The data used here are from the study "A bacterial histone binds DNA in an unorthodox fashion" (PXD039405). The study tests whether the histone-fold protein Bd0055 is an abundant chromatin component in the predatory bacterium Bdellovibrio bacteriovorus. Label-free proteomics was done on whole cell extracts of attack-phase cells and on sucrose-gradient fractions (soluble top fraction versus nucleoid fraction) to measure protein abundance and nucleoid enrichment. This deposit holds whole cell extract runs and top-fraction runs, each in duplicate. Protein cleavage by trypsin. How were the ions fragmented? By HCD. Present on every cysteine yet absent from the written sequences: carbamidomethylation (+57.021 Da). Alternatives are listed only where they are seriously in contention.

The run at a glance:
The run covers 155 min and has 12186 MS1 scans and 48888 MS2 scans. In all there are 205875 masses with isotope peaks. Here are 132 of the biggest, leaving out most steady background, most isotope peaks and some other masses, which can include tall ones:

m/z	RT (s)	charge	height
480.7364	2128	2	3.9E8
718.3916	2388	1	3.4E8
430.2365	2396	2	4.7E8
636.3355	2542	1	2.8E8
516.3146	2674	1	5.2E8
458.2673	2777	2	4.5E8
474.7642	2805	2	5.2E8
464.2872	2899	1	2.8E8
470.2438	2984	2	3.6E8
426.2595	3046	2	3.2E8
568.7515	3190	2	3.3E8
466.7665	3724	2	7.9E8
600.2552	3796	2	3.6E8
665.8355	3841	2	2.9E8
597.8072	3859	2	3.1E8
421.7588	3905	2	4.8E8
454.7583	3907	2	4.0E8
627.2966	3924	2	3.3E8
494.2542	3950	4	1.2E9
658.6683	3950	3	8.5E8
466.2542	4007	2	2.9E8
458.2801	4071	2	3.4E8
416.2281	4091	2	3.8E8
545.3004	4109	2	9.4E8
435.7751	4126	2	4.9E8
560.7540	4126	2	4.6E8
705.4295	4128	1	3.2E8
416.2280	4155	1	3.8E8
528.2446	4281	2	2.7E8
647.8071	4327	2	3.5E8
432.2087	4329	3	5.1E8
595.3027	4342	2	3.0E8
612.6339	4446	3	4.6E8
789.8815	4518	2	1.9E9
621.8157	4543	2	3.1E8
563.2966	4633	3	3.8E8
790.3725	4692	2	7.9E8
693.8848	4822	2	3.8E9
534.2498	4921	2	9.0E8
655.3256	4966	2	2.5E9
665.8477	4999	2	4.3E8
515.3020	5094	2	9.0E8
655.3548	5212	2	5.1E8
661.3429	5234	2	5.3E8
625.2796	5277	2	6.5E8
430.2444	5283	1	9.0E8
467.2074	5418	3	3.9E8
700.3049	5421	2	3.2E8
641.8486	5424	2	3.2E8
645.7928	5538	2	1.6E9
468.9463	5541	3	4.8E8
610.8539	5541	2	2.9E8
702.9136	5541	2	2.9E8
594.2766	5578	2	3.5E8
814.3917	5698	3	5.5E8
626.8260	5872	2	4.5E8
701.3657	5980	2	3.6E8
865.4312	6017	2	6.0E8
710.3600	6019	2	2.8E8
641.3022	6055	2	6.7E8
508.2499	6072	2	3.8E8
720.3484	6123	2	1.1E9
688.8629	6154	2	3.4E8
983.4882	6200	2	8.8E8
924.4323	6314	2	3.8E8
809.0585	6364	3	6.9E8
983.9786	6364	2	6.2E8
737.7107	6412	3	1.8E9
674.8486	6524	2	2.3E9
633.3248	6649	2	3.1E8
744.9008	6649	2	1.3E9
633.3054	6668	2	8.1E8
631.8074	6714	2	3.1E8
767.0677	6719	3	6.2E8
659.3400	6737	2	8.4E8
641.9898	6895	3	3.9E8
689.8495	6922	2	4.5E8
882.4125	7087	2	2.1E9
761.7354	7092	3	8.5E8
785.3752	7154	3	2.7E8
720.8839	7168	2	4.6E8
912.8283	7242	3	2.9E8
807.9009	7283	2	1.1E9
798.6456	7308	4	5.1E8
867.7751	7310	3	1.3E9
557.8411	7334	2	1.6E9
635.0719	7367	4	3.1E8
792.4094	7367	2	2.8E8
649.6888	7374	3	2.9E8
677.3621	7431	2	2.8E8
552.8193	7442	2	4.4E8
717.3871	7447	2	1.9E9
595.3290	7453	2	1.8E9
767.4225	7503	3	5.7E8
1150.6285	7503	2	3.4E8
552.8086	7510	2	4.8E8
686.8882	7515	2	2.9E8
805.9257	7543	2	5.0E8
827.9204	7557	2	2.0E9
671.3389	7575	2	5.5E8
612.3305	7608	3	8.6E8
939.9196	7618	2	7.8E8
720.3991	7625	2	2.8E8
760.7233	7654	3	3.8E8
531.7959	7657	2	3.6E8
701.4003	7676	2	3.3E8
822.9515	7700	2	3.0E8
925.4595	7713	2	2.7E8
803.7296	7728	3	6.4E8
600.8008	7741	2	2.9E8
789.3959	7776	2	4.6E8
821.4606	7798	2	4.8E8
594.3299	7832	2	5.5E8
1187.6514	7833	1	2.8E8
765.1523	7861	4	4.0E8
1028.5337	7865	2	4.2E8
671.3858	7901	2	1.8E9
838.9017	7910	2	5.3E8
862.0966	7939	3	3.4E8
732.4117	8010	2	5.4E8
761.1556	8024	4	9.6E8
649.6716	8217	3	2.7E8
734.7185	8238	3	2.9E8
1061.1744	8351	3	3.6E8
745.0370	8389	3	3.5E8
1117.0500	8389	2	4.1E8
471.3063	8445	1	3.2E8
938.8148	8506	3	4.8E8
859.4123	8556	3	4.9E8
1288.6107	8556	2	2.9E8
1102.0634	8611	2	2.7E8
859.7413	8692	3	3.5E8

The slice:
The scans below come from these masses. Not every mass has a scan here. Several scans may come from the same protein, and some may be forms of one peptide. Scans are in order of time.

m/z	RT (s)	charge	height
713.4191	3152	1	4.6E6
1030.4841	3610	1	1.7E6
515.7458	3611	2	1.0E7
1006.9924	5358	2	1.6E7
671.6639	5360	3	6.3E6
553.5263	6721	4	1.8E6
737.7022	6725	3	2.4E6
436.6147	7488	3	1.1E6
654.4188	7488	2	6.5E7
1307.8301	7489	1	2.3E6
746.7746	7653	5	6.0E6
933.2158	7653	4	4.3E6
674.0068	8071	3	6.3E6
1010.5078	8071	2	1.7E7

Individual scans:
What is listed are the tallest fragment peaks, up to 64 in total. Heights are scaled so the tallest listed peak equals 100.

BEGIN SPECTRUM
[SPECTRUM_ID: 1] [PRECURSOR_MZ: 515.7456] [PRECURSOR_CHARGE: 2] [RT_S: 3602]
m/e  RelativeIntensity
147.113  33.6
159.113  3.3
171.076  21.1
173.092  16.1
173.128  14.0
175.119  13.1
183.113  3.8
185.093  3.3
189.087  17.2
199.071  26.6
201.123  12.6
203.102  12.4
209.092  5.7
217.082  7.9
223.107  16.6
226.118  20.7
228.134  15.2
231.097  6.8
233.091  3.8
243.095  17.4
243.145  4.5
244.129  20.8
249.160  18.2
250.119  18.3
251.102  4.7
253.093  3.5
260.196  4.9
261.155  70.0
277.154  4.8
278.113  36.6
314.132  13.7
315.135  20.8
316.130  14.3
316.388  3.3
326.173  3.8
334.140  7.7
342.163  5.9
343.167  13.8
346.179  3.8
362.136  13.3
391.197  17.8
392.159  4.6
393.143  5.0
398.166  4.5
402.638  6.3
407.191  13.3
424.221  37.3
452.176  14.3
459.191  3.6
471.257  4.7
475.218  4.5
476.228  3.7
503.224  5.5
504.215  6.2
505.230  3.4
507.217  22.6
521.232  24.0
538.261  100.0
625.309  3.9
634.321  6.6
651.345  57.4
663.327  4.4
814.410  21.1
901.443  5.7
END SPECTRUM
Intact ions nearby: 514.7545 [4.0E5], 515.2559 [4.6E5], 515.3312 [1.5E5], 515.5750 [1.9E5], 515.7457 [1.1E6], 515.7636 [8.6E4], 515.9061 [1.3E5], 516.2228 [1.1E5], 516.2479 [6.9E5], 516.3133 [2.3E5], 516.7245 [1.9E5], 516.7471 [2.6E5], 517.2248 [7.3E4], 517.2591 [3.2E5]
Suggested sequence: ESYLNYNK
ID confidence: 99%
From: Pyruvate carboxylase (Bd3861, Q6MGR3)
Ions assigned:
147.113: y1
261.155: y2
424.221: y3
538.261: y4
651.345: y5
326.173: y5(2+)
814.410: y6
901.443: y7
217.082: b2
243.145: y2-18
244.129: y2-17
407.191: y3-17
521.232: y4-17
634.321: y5-17
199.071: b2-18
362.136: b3-18
475.218: b4-18
189.087: a2
223.107: internal SY-28
228.134: internal LN
233.091: internal SY-18
249.160: internal YL-28
250.119: internal NY-28
251.102: internal SY
277.154: internal YL
278.113: internal NY
391.197: internal YLN
392.159: internal NYN

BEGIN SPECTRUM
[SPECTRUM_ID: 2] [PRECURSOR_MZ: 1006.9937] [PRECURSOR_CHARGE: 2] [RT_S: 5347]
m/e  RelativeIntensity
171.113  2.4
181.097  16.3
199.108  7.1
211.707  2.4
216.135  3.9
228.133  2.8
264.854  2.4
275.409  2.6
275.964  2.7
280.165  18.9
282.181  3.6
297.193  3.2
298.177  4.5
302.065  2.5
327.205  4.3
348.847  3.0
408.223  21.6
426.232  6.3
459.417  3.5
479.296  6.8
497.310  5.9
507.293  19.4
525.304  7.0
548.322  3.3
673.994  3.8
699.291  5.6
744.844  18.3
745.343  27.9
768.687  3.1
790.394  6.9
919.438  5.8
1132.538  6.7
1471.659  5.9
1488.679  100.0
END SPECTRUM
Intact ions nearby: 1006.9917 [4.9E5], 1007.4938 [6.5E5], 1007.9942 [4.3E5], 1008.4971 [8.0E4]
Suggested sequence: AGVPTVPGSDGGVESVEEAQK
ID confidence: 90%
From: Pyruvate carboxylase (Bd3861, Q6MGR3)
Ions assigned:
790.394: y7
919.438: y8
1132.538: y11
1488.679: y15
744.844: y15(2+)
228.133: b3
426.232: b5
525.304: b6
1471.659: y15-17
408.223: b5-18
507.293: b6-18
497.310: a6
171.113: internal PT-28
181.097: internal PT-18
199.108: internal PT
280.165: internal VPT-18
298.177: internal VPT
745.343: y15(2+) 13C

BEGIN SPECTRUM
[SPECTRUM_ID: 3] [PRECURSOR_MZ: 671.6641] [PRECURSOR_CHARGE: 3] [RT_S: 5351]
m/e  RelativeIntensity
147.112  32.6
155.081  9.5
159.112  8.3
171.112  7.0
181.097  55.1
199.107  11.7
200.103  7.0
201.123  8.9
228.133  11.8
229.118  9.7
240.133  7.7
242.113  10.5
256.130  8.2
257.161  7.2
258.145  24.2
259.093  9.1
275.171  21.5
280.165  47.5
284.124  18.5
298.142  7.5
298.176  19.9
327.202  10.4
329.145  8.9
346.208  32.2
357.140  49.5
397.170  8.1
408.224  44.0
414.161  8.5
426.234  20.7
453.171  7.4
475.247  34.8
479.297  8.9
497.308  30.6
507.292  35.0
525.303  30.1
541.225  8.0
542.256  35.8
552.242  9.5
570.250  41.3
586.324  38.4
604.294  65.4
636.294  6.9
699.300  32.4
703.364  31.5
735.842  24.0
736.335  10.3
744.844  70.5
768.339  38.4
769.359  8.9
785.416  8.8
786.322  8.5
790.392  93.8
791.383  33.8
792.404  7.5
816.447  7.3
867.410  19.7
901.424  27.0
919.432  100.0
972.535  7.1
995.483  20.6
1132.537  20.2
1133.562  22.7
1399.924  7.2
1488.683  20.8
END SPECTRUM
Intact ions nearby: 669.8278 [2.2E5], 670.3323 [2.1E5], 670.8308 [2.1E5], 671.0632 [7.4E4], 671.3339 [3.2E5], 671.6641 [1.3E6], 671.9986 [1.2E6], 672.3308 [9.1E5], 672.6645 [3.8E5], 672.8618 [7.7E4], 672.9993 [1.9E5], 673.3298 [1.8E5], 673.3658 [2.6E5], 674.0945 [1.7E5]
Same neutral mass as scan 2, in a different charge state and at about the same time. Shared peaks include that scan's b3, b5, b6, y7, y8, y11, y15 and y15(2+).
Suggested sequence: AGVPTVPGSDGGVESVEEAQK
ID confidence: 99%
From: Pyruvate carboxylase (Bd3861, Q6MGR3)
Ions assigned:
147.112: y1
275.171: y2
346.208: y3
475.247: y4
604.294: y5
703.364: y6
790.392: y7
919.432: y8
1132.537: y11
1488.683: y15
744.844: y15(2+)
228.133: b3
426.234: b5
525.303: b6
995.483: b12
257.161: y2-18
258.145: y2-17
901.424: y8-18
735.842: y15-18(2+)
736.335: y15-17(2+)
408.224: b5-18
507.292: b6-18
497.308: a6
155.081: internal PG
171.112: internal PT-28
181.097: internal PT-18
199.107: internal PT
200.103: internal AQ
201.123: internal TV
229.118: internal VE
242.113: internal PGS
259.093: internal EE
280.165: internal VPT-18
298.176: internal VPT
329.145: internal EAQ
357.140: internal PGSD
414.161: internal PGSDG

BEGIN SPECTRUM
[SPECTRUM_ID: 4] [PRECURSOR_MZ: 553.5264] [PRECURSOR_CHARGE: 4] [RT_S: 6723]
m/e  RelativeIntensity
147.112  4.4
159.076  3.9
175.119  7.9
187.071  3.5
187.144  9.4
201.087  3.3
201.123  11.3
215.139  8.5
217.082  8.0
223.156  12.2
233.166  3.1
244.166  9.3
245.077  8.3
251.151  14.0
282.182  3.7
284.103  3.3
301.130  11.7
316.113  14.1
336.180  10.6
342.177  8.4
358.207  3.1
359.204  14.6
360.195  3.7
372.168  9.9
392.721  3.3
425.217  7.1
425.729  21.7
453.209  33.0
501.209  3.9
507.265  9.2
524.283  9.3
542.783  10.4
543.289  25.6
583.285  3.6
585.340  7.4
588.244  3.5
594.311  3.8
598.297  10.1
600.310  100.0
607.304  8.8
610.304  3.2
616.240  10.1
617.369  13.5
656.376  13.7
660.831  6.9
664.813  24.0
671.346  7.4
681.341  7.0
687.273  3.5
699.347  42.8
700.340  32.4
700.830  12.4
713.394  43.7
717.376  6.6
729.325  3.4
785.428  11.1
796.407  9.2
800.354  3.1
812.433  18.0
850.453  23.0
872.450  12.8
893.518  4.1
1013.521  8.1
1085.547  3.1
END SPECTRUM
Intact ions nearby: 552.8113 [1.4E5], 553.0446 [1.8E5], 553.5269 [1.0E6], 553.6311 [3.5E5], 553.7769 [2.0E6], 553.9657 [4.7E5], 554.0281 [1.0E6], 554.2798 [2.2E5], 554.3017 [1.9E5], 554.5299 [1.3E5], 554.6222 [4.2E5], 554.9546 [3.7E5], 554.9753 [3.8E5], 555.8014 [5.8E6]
Suggested sequence: DSLHVFLADEAYHIGPSPSR
ID confidence: 99%
From: Pyruvate carboxylase (Bd3861, Q6MGR3)
Ions assigned:
175.119: y1
359.204: y3
543.289: y5
600.310: y6
713.394: y7
850.453: y8
425.729: y8(2+)
1013.521: y9
507.265: y9(2+)
542.783: y10(2+)
607.304: y11(2+)
664.813: y12(2+)
700.340: y13(2+)
453.209: b4
699.347: b6
812.433: b7
342.177: y3-17
583.285: y6-17
598.297: y11-18(2+)
681.341: b6-18
425.217: a4
159.076: internal AD-28
187.071: internal AD
201.087: internal EA
201.123: internal SL
217.082: internal DE-28
223.156: internal LH-28
245.077: internal DE
251.151: internal LH
301.130: internal YH
316.113: internal ADE
372.168: internal AYH
501.209: internal EAYH

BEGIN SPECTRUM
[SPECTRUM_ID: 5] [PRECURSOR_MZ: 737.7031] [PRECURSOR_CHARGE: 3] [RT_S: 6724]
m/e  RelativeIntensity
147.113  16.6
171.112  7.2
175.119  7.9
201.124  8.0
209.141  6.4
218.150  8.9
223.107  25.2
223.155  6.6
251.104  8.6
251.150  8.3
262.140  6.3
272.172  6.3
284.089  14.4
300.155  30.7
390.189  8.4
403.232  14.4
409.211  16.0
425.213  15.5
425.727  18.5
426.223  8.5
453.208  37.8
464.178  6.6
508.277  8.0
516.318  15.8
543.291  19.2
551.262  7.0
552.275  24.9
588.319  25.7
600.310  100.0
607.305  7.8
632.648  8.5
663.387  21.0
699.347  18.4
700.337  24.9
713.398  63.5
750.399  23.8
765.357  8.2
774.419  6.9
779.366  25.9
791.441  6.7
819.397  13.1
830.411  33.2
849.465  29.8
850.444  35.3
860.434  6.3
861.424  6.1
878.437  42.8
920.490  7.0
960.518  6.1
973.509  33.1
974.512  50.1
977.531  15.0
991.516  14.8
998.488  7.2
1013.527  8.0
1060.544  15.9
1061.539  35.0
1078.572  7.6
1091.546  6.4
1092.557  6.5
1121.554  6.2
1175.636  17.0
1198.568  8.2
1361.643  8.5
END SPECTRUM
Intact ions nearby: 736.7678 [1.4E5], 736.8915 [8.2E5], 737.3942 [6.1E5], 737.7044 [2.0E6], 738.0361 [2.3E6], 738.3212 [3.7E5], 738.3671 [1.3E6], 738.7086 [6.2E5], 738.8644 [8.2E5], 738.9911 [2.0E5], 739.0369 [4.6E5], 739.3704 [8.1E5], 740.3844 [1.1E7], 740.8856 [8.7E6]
The same neutral mass as scan 4, at another charge and at about the same time. Recurring here: that scan's y5, y6, y7, y8, y8(2+), y9, y11(2+) and y13(2+).
Suggested sequence: DSLHVFLADEAYHIGPSPSR
ID confidence: 90%
From: Pyruvate carboxylase (Bd3861, Q6MGR3)
Ions assigned:
175.119: y1
543.291: y5
600.310: y6
713.398: y7
850.444: y8
425.727: y8(2+)
1013.527: y9
607.305: y11(2+)
700.337: y13(2+)
830.411: y15(2+)
632.648: y17(3+)
453.208: b4
552.275: b5
699.347: b6
998.488: b9
1198.568: b11
1361.643: b12
425.213: a4
300.155: internal LAD

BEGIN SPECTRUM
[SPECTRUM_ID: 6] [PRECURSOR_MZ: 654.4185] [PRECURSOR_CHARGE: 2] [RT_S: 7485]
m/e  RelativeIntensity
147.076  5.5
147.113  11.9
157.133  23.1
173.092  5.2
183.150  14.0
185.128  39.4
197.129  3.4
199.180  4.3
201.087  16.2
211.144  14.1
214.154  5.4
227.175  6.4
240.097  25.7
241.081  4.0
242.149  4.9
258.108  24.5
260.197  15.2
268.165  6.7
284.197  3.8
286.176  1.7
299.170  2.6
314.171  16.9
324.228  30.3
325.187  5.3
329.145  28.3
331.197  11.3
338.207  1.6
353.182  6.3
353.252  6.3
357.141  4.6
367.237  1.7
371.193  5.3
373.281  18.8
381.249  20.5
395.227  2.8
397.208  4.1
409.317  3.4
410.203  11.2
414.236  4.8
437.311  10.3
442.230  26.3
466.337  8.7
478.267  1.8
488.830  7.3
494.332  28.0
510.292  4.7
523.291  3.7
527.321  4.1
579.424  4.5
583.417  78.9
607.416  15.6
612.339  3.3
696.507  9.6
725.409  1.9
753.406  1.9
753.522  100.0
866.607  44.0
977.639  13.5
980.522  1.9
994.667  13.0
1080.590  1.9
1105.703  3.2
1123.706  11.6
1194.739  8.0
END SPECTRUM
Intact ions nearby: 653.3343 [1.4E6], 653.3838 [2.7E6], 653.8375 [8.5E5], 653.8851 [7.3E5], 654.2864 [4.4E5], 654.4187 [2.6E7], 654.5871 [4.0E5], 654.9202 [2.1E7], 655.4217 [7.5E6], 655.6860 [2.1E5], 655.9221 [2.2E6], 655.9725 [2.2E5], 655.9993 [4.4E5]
Suggested sequence: IAEQIGLPIIIK
ID confidence: 99%
From: Pyruvate carboxylase (Bd3861, Q6MGR3)
Ions assigned:
147.113: y1
260.197: y2
373.281: y3
583.417: y5
696.507: y6
753.522: y7
866.607: y8
994.667: y9
1123.706: y10
1194.739: y11
185.128: b2
314.171: b3
442.230: b4
612.339: b6
977.639: y9-17
1105.703: y10-18
157.133: a2
286.176: a3
414.236: a4
173.092: internal AE-28
183.150: internal LP-28
199.180: internal II-28
201.087: internal AE
211.144: internal LP
214.154: internal QI-28
227.175: internal II
240.097: internal EQ-18
242.149: internal QI
258.108: internal EQ
268.165: internal GLP
284.197: internal IGL
299.170: internal QIG
324.228: internal LPI
329.145: internal AEQ
353.182: internal EQI-18
371.193: internal EQI
381.249: internal IGLP
437.311: internal LPII

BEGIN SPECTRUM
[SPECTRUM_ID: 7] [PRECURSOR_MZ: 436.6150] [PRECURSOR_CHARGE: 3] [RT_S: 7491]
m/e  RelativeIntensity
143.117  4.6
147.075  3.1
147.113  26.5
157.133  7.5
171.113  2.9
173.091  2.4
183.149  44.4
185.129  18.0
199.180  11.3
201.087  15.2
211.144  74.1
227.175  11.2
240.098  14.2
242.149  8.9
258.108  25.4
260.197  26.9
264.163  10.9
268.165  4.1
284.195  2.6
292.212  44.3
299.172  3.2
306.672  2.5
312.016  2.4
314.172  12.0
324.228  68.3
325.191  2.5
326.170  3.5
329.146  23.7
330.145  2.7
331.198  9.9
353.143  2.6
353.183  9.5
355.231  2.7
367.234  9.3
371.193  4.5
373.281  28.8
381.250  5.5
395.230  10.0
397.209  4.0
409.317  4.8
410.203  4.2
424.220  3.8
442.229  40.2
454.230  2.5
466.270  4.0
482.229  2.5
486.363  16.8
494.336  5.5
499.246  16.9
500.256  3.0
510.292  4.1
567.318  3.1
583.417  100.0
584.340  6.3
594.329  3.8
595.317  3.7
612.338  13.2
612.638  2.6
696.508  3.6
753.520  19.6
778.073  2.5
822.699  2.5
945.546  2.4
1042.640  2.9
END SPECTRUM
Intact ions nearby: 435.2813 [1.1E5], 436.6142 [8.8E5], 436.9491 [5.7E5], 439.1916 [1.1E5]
Same neutral mass as scan 6, in a different charge state and at about the same time. Shared peaks include that scan's b4, b6, y1, y2, y3, y5, y6 and y7.
Suggested sequence: IAEQIGLPIIIK
ID confidence: 99%
From: Pyruvate carboxylase (Bd3861, Q6MGR3)
Ions assigned:
147.113: y1
260.197: y2
373.281: y3
486.363: y4
583.417: y5
292.212: y5(2+)
696.508: y6
753.520: y7
185.129: b2
314.172: b3
442.229: b4
612.338: b6
424.220: b4-18
594.329: b6-18
157.133: a2
584.340: a6
143.117: internal IG-28
171.113: internal IG
173.091: internal AE-28
183.149: internal LP-28
199.180: internal II-28
201.087: internal AE
211.144: internal LP
227.175: internal II
240.098: internal EQ-18
242.149: internal QI
258.108: internal EQ
268.165: internal GLP
284.195: internal IGL
299.172: internal QIG
324.228: internal LPI
329.146: internal AEQ
353.183: internal EQI-18
371.193: internal EQI
381.250: internal IGLP

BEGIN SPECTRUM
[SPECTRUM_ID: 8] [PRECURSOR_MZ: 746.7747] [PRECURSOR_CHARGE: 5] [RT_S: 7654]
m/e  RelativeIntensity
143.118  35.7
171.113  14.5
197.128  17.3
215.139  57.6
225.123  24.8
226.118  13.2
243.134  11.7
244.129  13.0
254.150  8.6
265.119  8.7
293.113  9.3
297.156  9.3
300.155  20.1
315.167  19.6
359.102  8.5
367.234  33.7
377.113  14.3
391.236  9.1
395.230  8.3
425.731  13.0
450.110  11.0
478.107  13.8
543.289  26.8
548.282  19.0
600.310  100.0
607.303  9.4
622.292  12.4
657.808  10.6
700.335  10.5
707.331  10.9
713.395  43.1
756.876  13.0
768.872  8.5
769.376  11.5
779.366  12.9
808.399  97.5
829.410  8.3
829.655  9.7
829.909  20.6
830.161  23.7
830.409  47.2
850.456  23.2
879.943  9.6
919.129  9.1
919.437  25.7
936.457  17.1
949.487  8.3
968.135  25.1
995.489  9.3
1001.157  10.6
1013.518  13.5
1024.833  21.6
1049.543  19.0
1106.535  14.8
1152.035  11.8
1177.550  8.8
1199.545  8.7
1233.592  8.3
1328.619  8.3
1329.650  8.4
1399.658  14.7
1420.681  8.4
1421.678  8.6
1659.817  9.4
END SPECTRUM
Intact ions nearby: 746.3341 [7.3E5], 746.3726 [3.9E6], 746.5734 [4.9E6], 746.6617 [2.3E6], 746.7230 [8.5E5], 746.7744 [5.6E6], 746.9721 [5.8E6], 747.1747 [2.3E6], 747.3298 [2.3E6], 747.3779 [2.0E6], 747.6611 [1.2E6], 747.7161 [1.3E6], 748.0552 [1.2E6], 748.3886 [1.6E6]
Suggested sequence: ELGIGSVAVFSDADRDSLHVFLADEAYHIGPSPSR as its M+2 isotope
ID confidence: 90%
From: Pyruvate carboxylase (Bd3861, Q6MGR3)
Ions assigned:
543.289: y5
600.310: y6
713.395: y7
850.456: y8
425.731: y8(2+)
1013.518: y9
607.303: y11(2+)
1328.619: y12
1399.658: y13
700.335: y13(2+)
756.876: y14(2+)
1659.817: y15
830.409: y15(2+)
879.943: y16(2+)
968.135: y26(3+)
1001.157: y27(3+)
1024.833: y28(3+)
243.134: b2
300.155: b3
225.123: b2-18
395.230: b4-18
215.139: a2
143.118: internal LG-28
171.113: internal LG
226.118: internal GSV-18
244.129: internal GSV
315.167: internal GIGS

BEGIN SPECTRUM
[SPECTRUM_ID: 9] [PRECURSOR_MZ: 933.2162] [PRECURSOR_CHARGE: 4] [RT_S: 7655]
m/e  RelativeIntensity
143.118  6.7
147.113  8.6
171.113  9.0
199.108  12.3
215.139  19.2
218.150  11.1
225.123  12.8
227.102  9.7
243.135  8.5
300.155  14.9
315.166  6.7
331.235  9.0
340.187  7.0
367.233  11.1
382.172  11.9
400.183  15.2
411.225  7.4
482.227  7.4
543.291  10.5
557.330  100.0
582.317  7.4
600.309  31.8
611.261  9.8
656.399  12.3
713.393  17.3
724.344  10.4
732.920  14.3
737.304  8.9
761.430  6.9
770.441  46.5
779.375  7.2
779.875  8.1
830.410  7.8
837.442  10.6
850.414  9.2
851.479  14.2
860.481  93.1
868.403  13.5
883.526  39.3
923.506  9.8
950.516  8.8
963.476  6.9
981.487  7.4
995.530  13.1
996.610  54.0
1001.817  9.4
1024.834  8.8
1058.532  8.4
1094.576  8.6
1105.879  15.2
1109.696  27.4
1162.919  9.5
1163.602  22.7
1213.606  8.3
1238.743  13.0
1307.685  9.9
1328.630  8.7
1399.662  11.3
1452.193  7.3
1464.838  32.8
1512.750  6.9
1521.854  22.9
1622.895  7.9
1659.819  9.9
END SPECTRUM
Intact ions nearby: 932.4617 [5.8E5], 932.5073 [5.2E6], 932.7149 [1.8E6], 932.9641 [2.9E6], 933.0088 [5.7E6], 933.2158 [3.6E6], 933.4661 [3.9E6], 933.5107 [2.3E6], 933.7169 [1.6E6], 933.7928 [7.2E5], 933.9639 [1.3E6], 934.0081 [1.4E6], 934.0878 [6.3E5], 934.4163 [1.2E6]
Suggested sequence: ELGIGSVAVFSDADRDSLHVFLADEAYHIGPSPSR as its M+2 isotope
ID confidence: 90%
From: Pyruvate carboxylase (Bd3861, Q6MGR3)
Ions assigned:
543.291: y5
600.309: y6
713.393: y7
1213.606: y11
1328.630: y12
1399.662: y13
1512.750: y14
1659.819: y15
830.410: y15(2+)
1024.834: y28(3+)
1105.879: y31(3+)
243.135: b2
300.155: b3
225.123: b2-18
215.139: a2

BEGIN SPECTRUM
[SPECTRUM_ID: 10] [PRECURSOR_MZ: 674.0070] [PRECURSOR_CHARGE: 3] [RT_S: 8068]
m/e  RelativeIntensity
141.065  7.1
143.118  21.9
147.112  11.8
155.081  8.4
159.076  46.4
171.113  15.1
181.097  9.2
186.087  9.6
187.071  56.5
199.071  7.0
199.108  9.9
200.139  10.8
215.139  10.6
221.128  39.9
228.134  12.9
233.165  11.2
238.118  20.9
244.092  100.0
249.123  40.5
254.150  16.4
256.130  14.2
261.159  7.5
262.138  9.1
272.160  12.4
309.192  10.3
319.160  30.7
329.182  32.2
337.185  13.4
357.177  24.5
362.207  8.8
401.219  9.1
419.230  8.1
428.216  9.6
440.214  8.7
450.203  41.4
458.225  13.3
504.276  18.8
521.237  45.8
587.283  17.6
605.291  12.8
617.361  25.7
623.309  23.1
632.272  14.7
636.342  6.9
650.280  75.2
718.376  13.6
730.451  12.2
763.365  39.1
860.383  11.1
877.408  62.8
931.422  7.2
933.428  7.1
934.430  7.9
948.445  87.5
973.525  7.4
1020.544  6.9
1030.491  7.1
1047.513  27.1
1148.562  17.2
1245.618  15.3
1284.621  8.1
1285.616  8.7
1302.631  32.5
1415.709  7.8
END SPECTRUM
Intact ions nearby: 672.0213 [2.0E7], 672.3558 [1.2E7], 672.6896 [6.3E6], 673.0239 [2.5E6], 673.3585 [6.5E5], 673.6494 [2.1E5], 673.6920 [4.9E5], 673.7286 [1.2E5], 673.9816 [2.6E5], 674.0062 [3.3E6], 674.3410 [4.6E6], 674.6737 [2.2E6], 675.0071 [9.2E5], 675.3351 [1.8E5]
Suggested sequence: DAGITFIGPTVANIEAMGDK
ID confidence: 99%
From: Pyruvate carboxylase (Bd3861, Q6MGR3)
Ions assigned:
147.112: y1
262.138: y2
319.160: y3
450.203: y4
521.237: y5
650.280: y6
763.365: y7
877.408: y8
948.445: y9
1047.513: y10
1148.562: y11
1245.618: y12
623.309: y12(2+)
1302.631: y13
1415.709: y14
187.071: b2
244.092: b3
357.177: b4
458.225: b5
605.291: b6
718.376: b7
632.272: y6-18
860.383: y8-17
931.422: y9-17
1030.491: y10-17
1284.621: y13-18
1285.616: y13-17
440.214: b5-18
587.283: b6-18
159.076: a2
329.182: a4
143.118: internal GI-28
155.081: internal GP
171.113: internal GI
181.097: internal PT-18
186.087: internal AN
199.108: internal PT
200.139: internal NI-28
215.139: internal IT
221.128: internal TF-28
228.134: internal NI
233.165: internal FI-28
238.118: internal GPT-18
249.123: internal TF
254.150: internal GIT-18
256.130: internal GPT
261.159: internal FI
272.160: internal GIT
362.207: internal ITF
419.230: internal GITF
428.216: internal ANIE

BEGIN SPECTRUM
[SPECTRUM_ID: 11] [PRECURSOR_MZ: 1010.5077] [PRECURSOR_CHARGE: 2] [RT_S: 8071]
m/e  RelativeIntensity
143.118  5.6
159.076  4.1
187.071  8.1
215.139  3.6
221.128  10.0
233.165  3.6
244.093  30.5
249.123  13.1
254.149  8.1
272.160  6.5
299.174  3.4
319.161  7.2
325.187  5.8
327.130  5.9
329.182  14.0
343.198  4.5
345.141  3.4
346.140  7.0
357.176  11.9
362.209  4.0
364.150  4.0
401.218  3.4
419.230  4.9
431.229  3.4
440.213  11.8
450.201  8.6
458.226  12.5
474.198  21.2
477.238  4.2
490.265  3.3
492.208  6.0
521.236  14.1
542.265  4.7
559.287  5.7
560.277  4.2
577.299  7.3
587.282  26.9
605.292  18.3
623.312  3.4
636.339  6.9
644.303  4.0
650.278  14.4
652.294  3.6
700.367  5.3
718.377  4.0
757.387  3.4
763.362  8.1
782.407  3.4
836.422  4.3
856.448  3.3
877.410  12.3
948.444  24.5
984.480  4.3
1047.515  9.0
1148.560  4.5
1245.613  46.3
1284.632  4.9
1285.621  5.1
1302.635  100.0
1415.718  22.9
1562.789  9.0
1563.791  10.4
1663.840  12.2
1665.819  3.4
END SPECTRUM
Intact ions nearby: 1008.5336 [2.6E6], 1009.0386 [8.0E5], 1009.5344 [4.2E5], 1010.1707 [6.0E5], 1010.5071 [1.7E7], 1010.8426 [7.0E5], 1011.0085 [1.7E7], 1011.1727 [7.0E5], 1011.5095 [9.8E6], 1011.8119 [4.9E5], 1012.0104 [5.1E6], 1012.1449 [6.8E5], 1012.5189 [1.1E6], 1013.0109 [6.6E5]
Same neutral mass as scan 10, in a different charge state and at about the same time. Recurring here: that scan's y8, y9, y10, y11, y12, y12(2+), y13 and y14.
Suggested sequence: DAGITFIGPTVANIEAMGDK
ID confidence: 99%
From: Pyruvate carboxylase (Bd3861, Q6MGR3)
Ions assigned:
319.161: y3
450.201: y4
521.236: y5
650.278: y6
763.362: y7
877.410: y8
948.444: y9
1047.515: y10
1148.560: y11
1245.613: y12
623.312: y12(2+)
1302.635: y13
1415.718: y14
1562.789: y15
1663.840: y16
187.071: b2
244.093: b3
357.176: b4
458.226: b5
605.292: b6
718.377: b7
1284.632: y13-18
440.213: b5-18
587.282: b6-18
700.367: b7-18
757.387: b8-18
159.076: a2
329.182: a4
577.299: a6
215.139: internal IT
221.128: internal TF-28
249.123: internal TF
254.149: internal GIT-18
272.160: internal GIT
299.174: internal ANI
343.198: internal AGIT
362.209: internal ITF
419.230: internal GITF
1563.791: y15 13C

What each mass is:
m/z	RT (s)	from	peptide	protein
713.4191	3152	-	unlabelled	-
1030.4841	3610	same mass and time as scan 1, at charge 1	ESYLNYNK	Pyruvate carboxylase (Q6MGR3)
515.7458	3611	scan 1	ESYLNYNK	Pyruvate carboxylase (Q6MGR3)
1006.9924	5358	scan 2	AGVPTVPGSDGGVESVEEAQK	Pyruvate carboxylase (Q6MGR3)
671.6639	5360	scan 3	AGVPTVPGSDGGVESVEEAQK	Pyruvate carboxylase (Q6MGR3)
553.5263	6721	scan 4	DSLHVFLADEAYHIGPSPSR	Pyruvate carboxylase (Q6MGR3)
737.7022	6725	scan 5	DSLHVFLADEAYHIGPSPSR	Pyruvate carboxylase (Q6MGR3)
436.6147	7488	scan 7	IAEQIGLPIIIK	Pyruvate carboxylase (Q6MGR3)
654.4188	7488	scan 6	IAEQIGLPIIIK	Pyruvate carboxylase (Q6MGR3)
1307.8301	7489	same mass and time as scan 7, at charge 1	IAEQIGLPIIIK	Pyruvate carboxylase (Q6MGR3)
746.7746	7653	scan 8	ELGIGSVAVFSDADRDSLHVFLADEAYHIGPSPSR as its M+2 isotope	Pyruvate carboxylase (Q6MGR3)
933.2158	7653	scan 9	ELGIGSVAVFSDADRDSLHVFLADEAYHIGPSPSR as its M+2 isotope	Pyruvate carboxylase (Q6MGR3)
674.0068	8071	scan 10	DAGITFIGPTVANIEAMGDK	Pyruvate carboxylase (Q6MGR3)
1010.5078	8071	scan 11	DAGITFIGPTVANIEAMGDK	Pyruvate carboxylase (Q6MGR3)

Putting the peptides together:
- Scans 1, 2, 3, 4, 5, 6, 7, 8, 9, 10 and 11: 6 peptides of Pyruvate carboxylase (Bd3861, Q6MGR3). These scans cover residues 25-67, 99-118 and 128-160 of its 500 residues.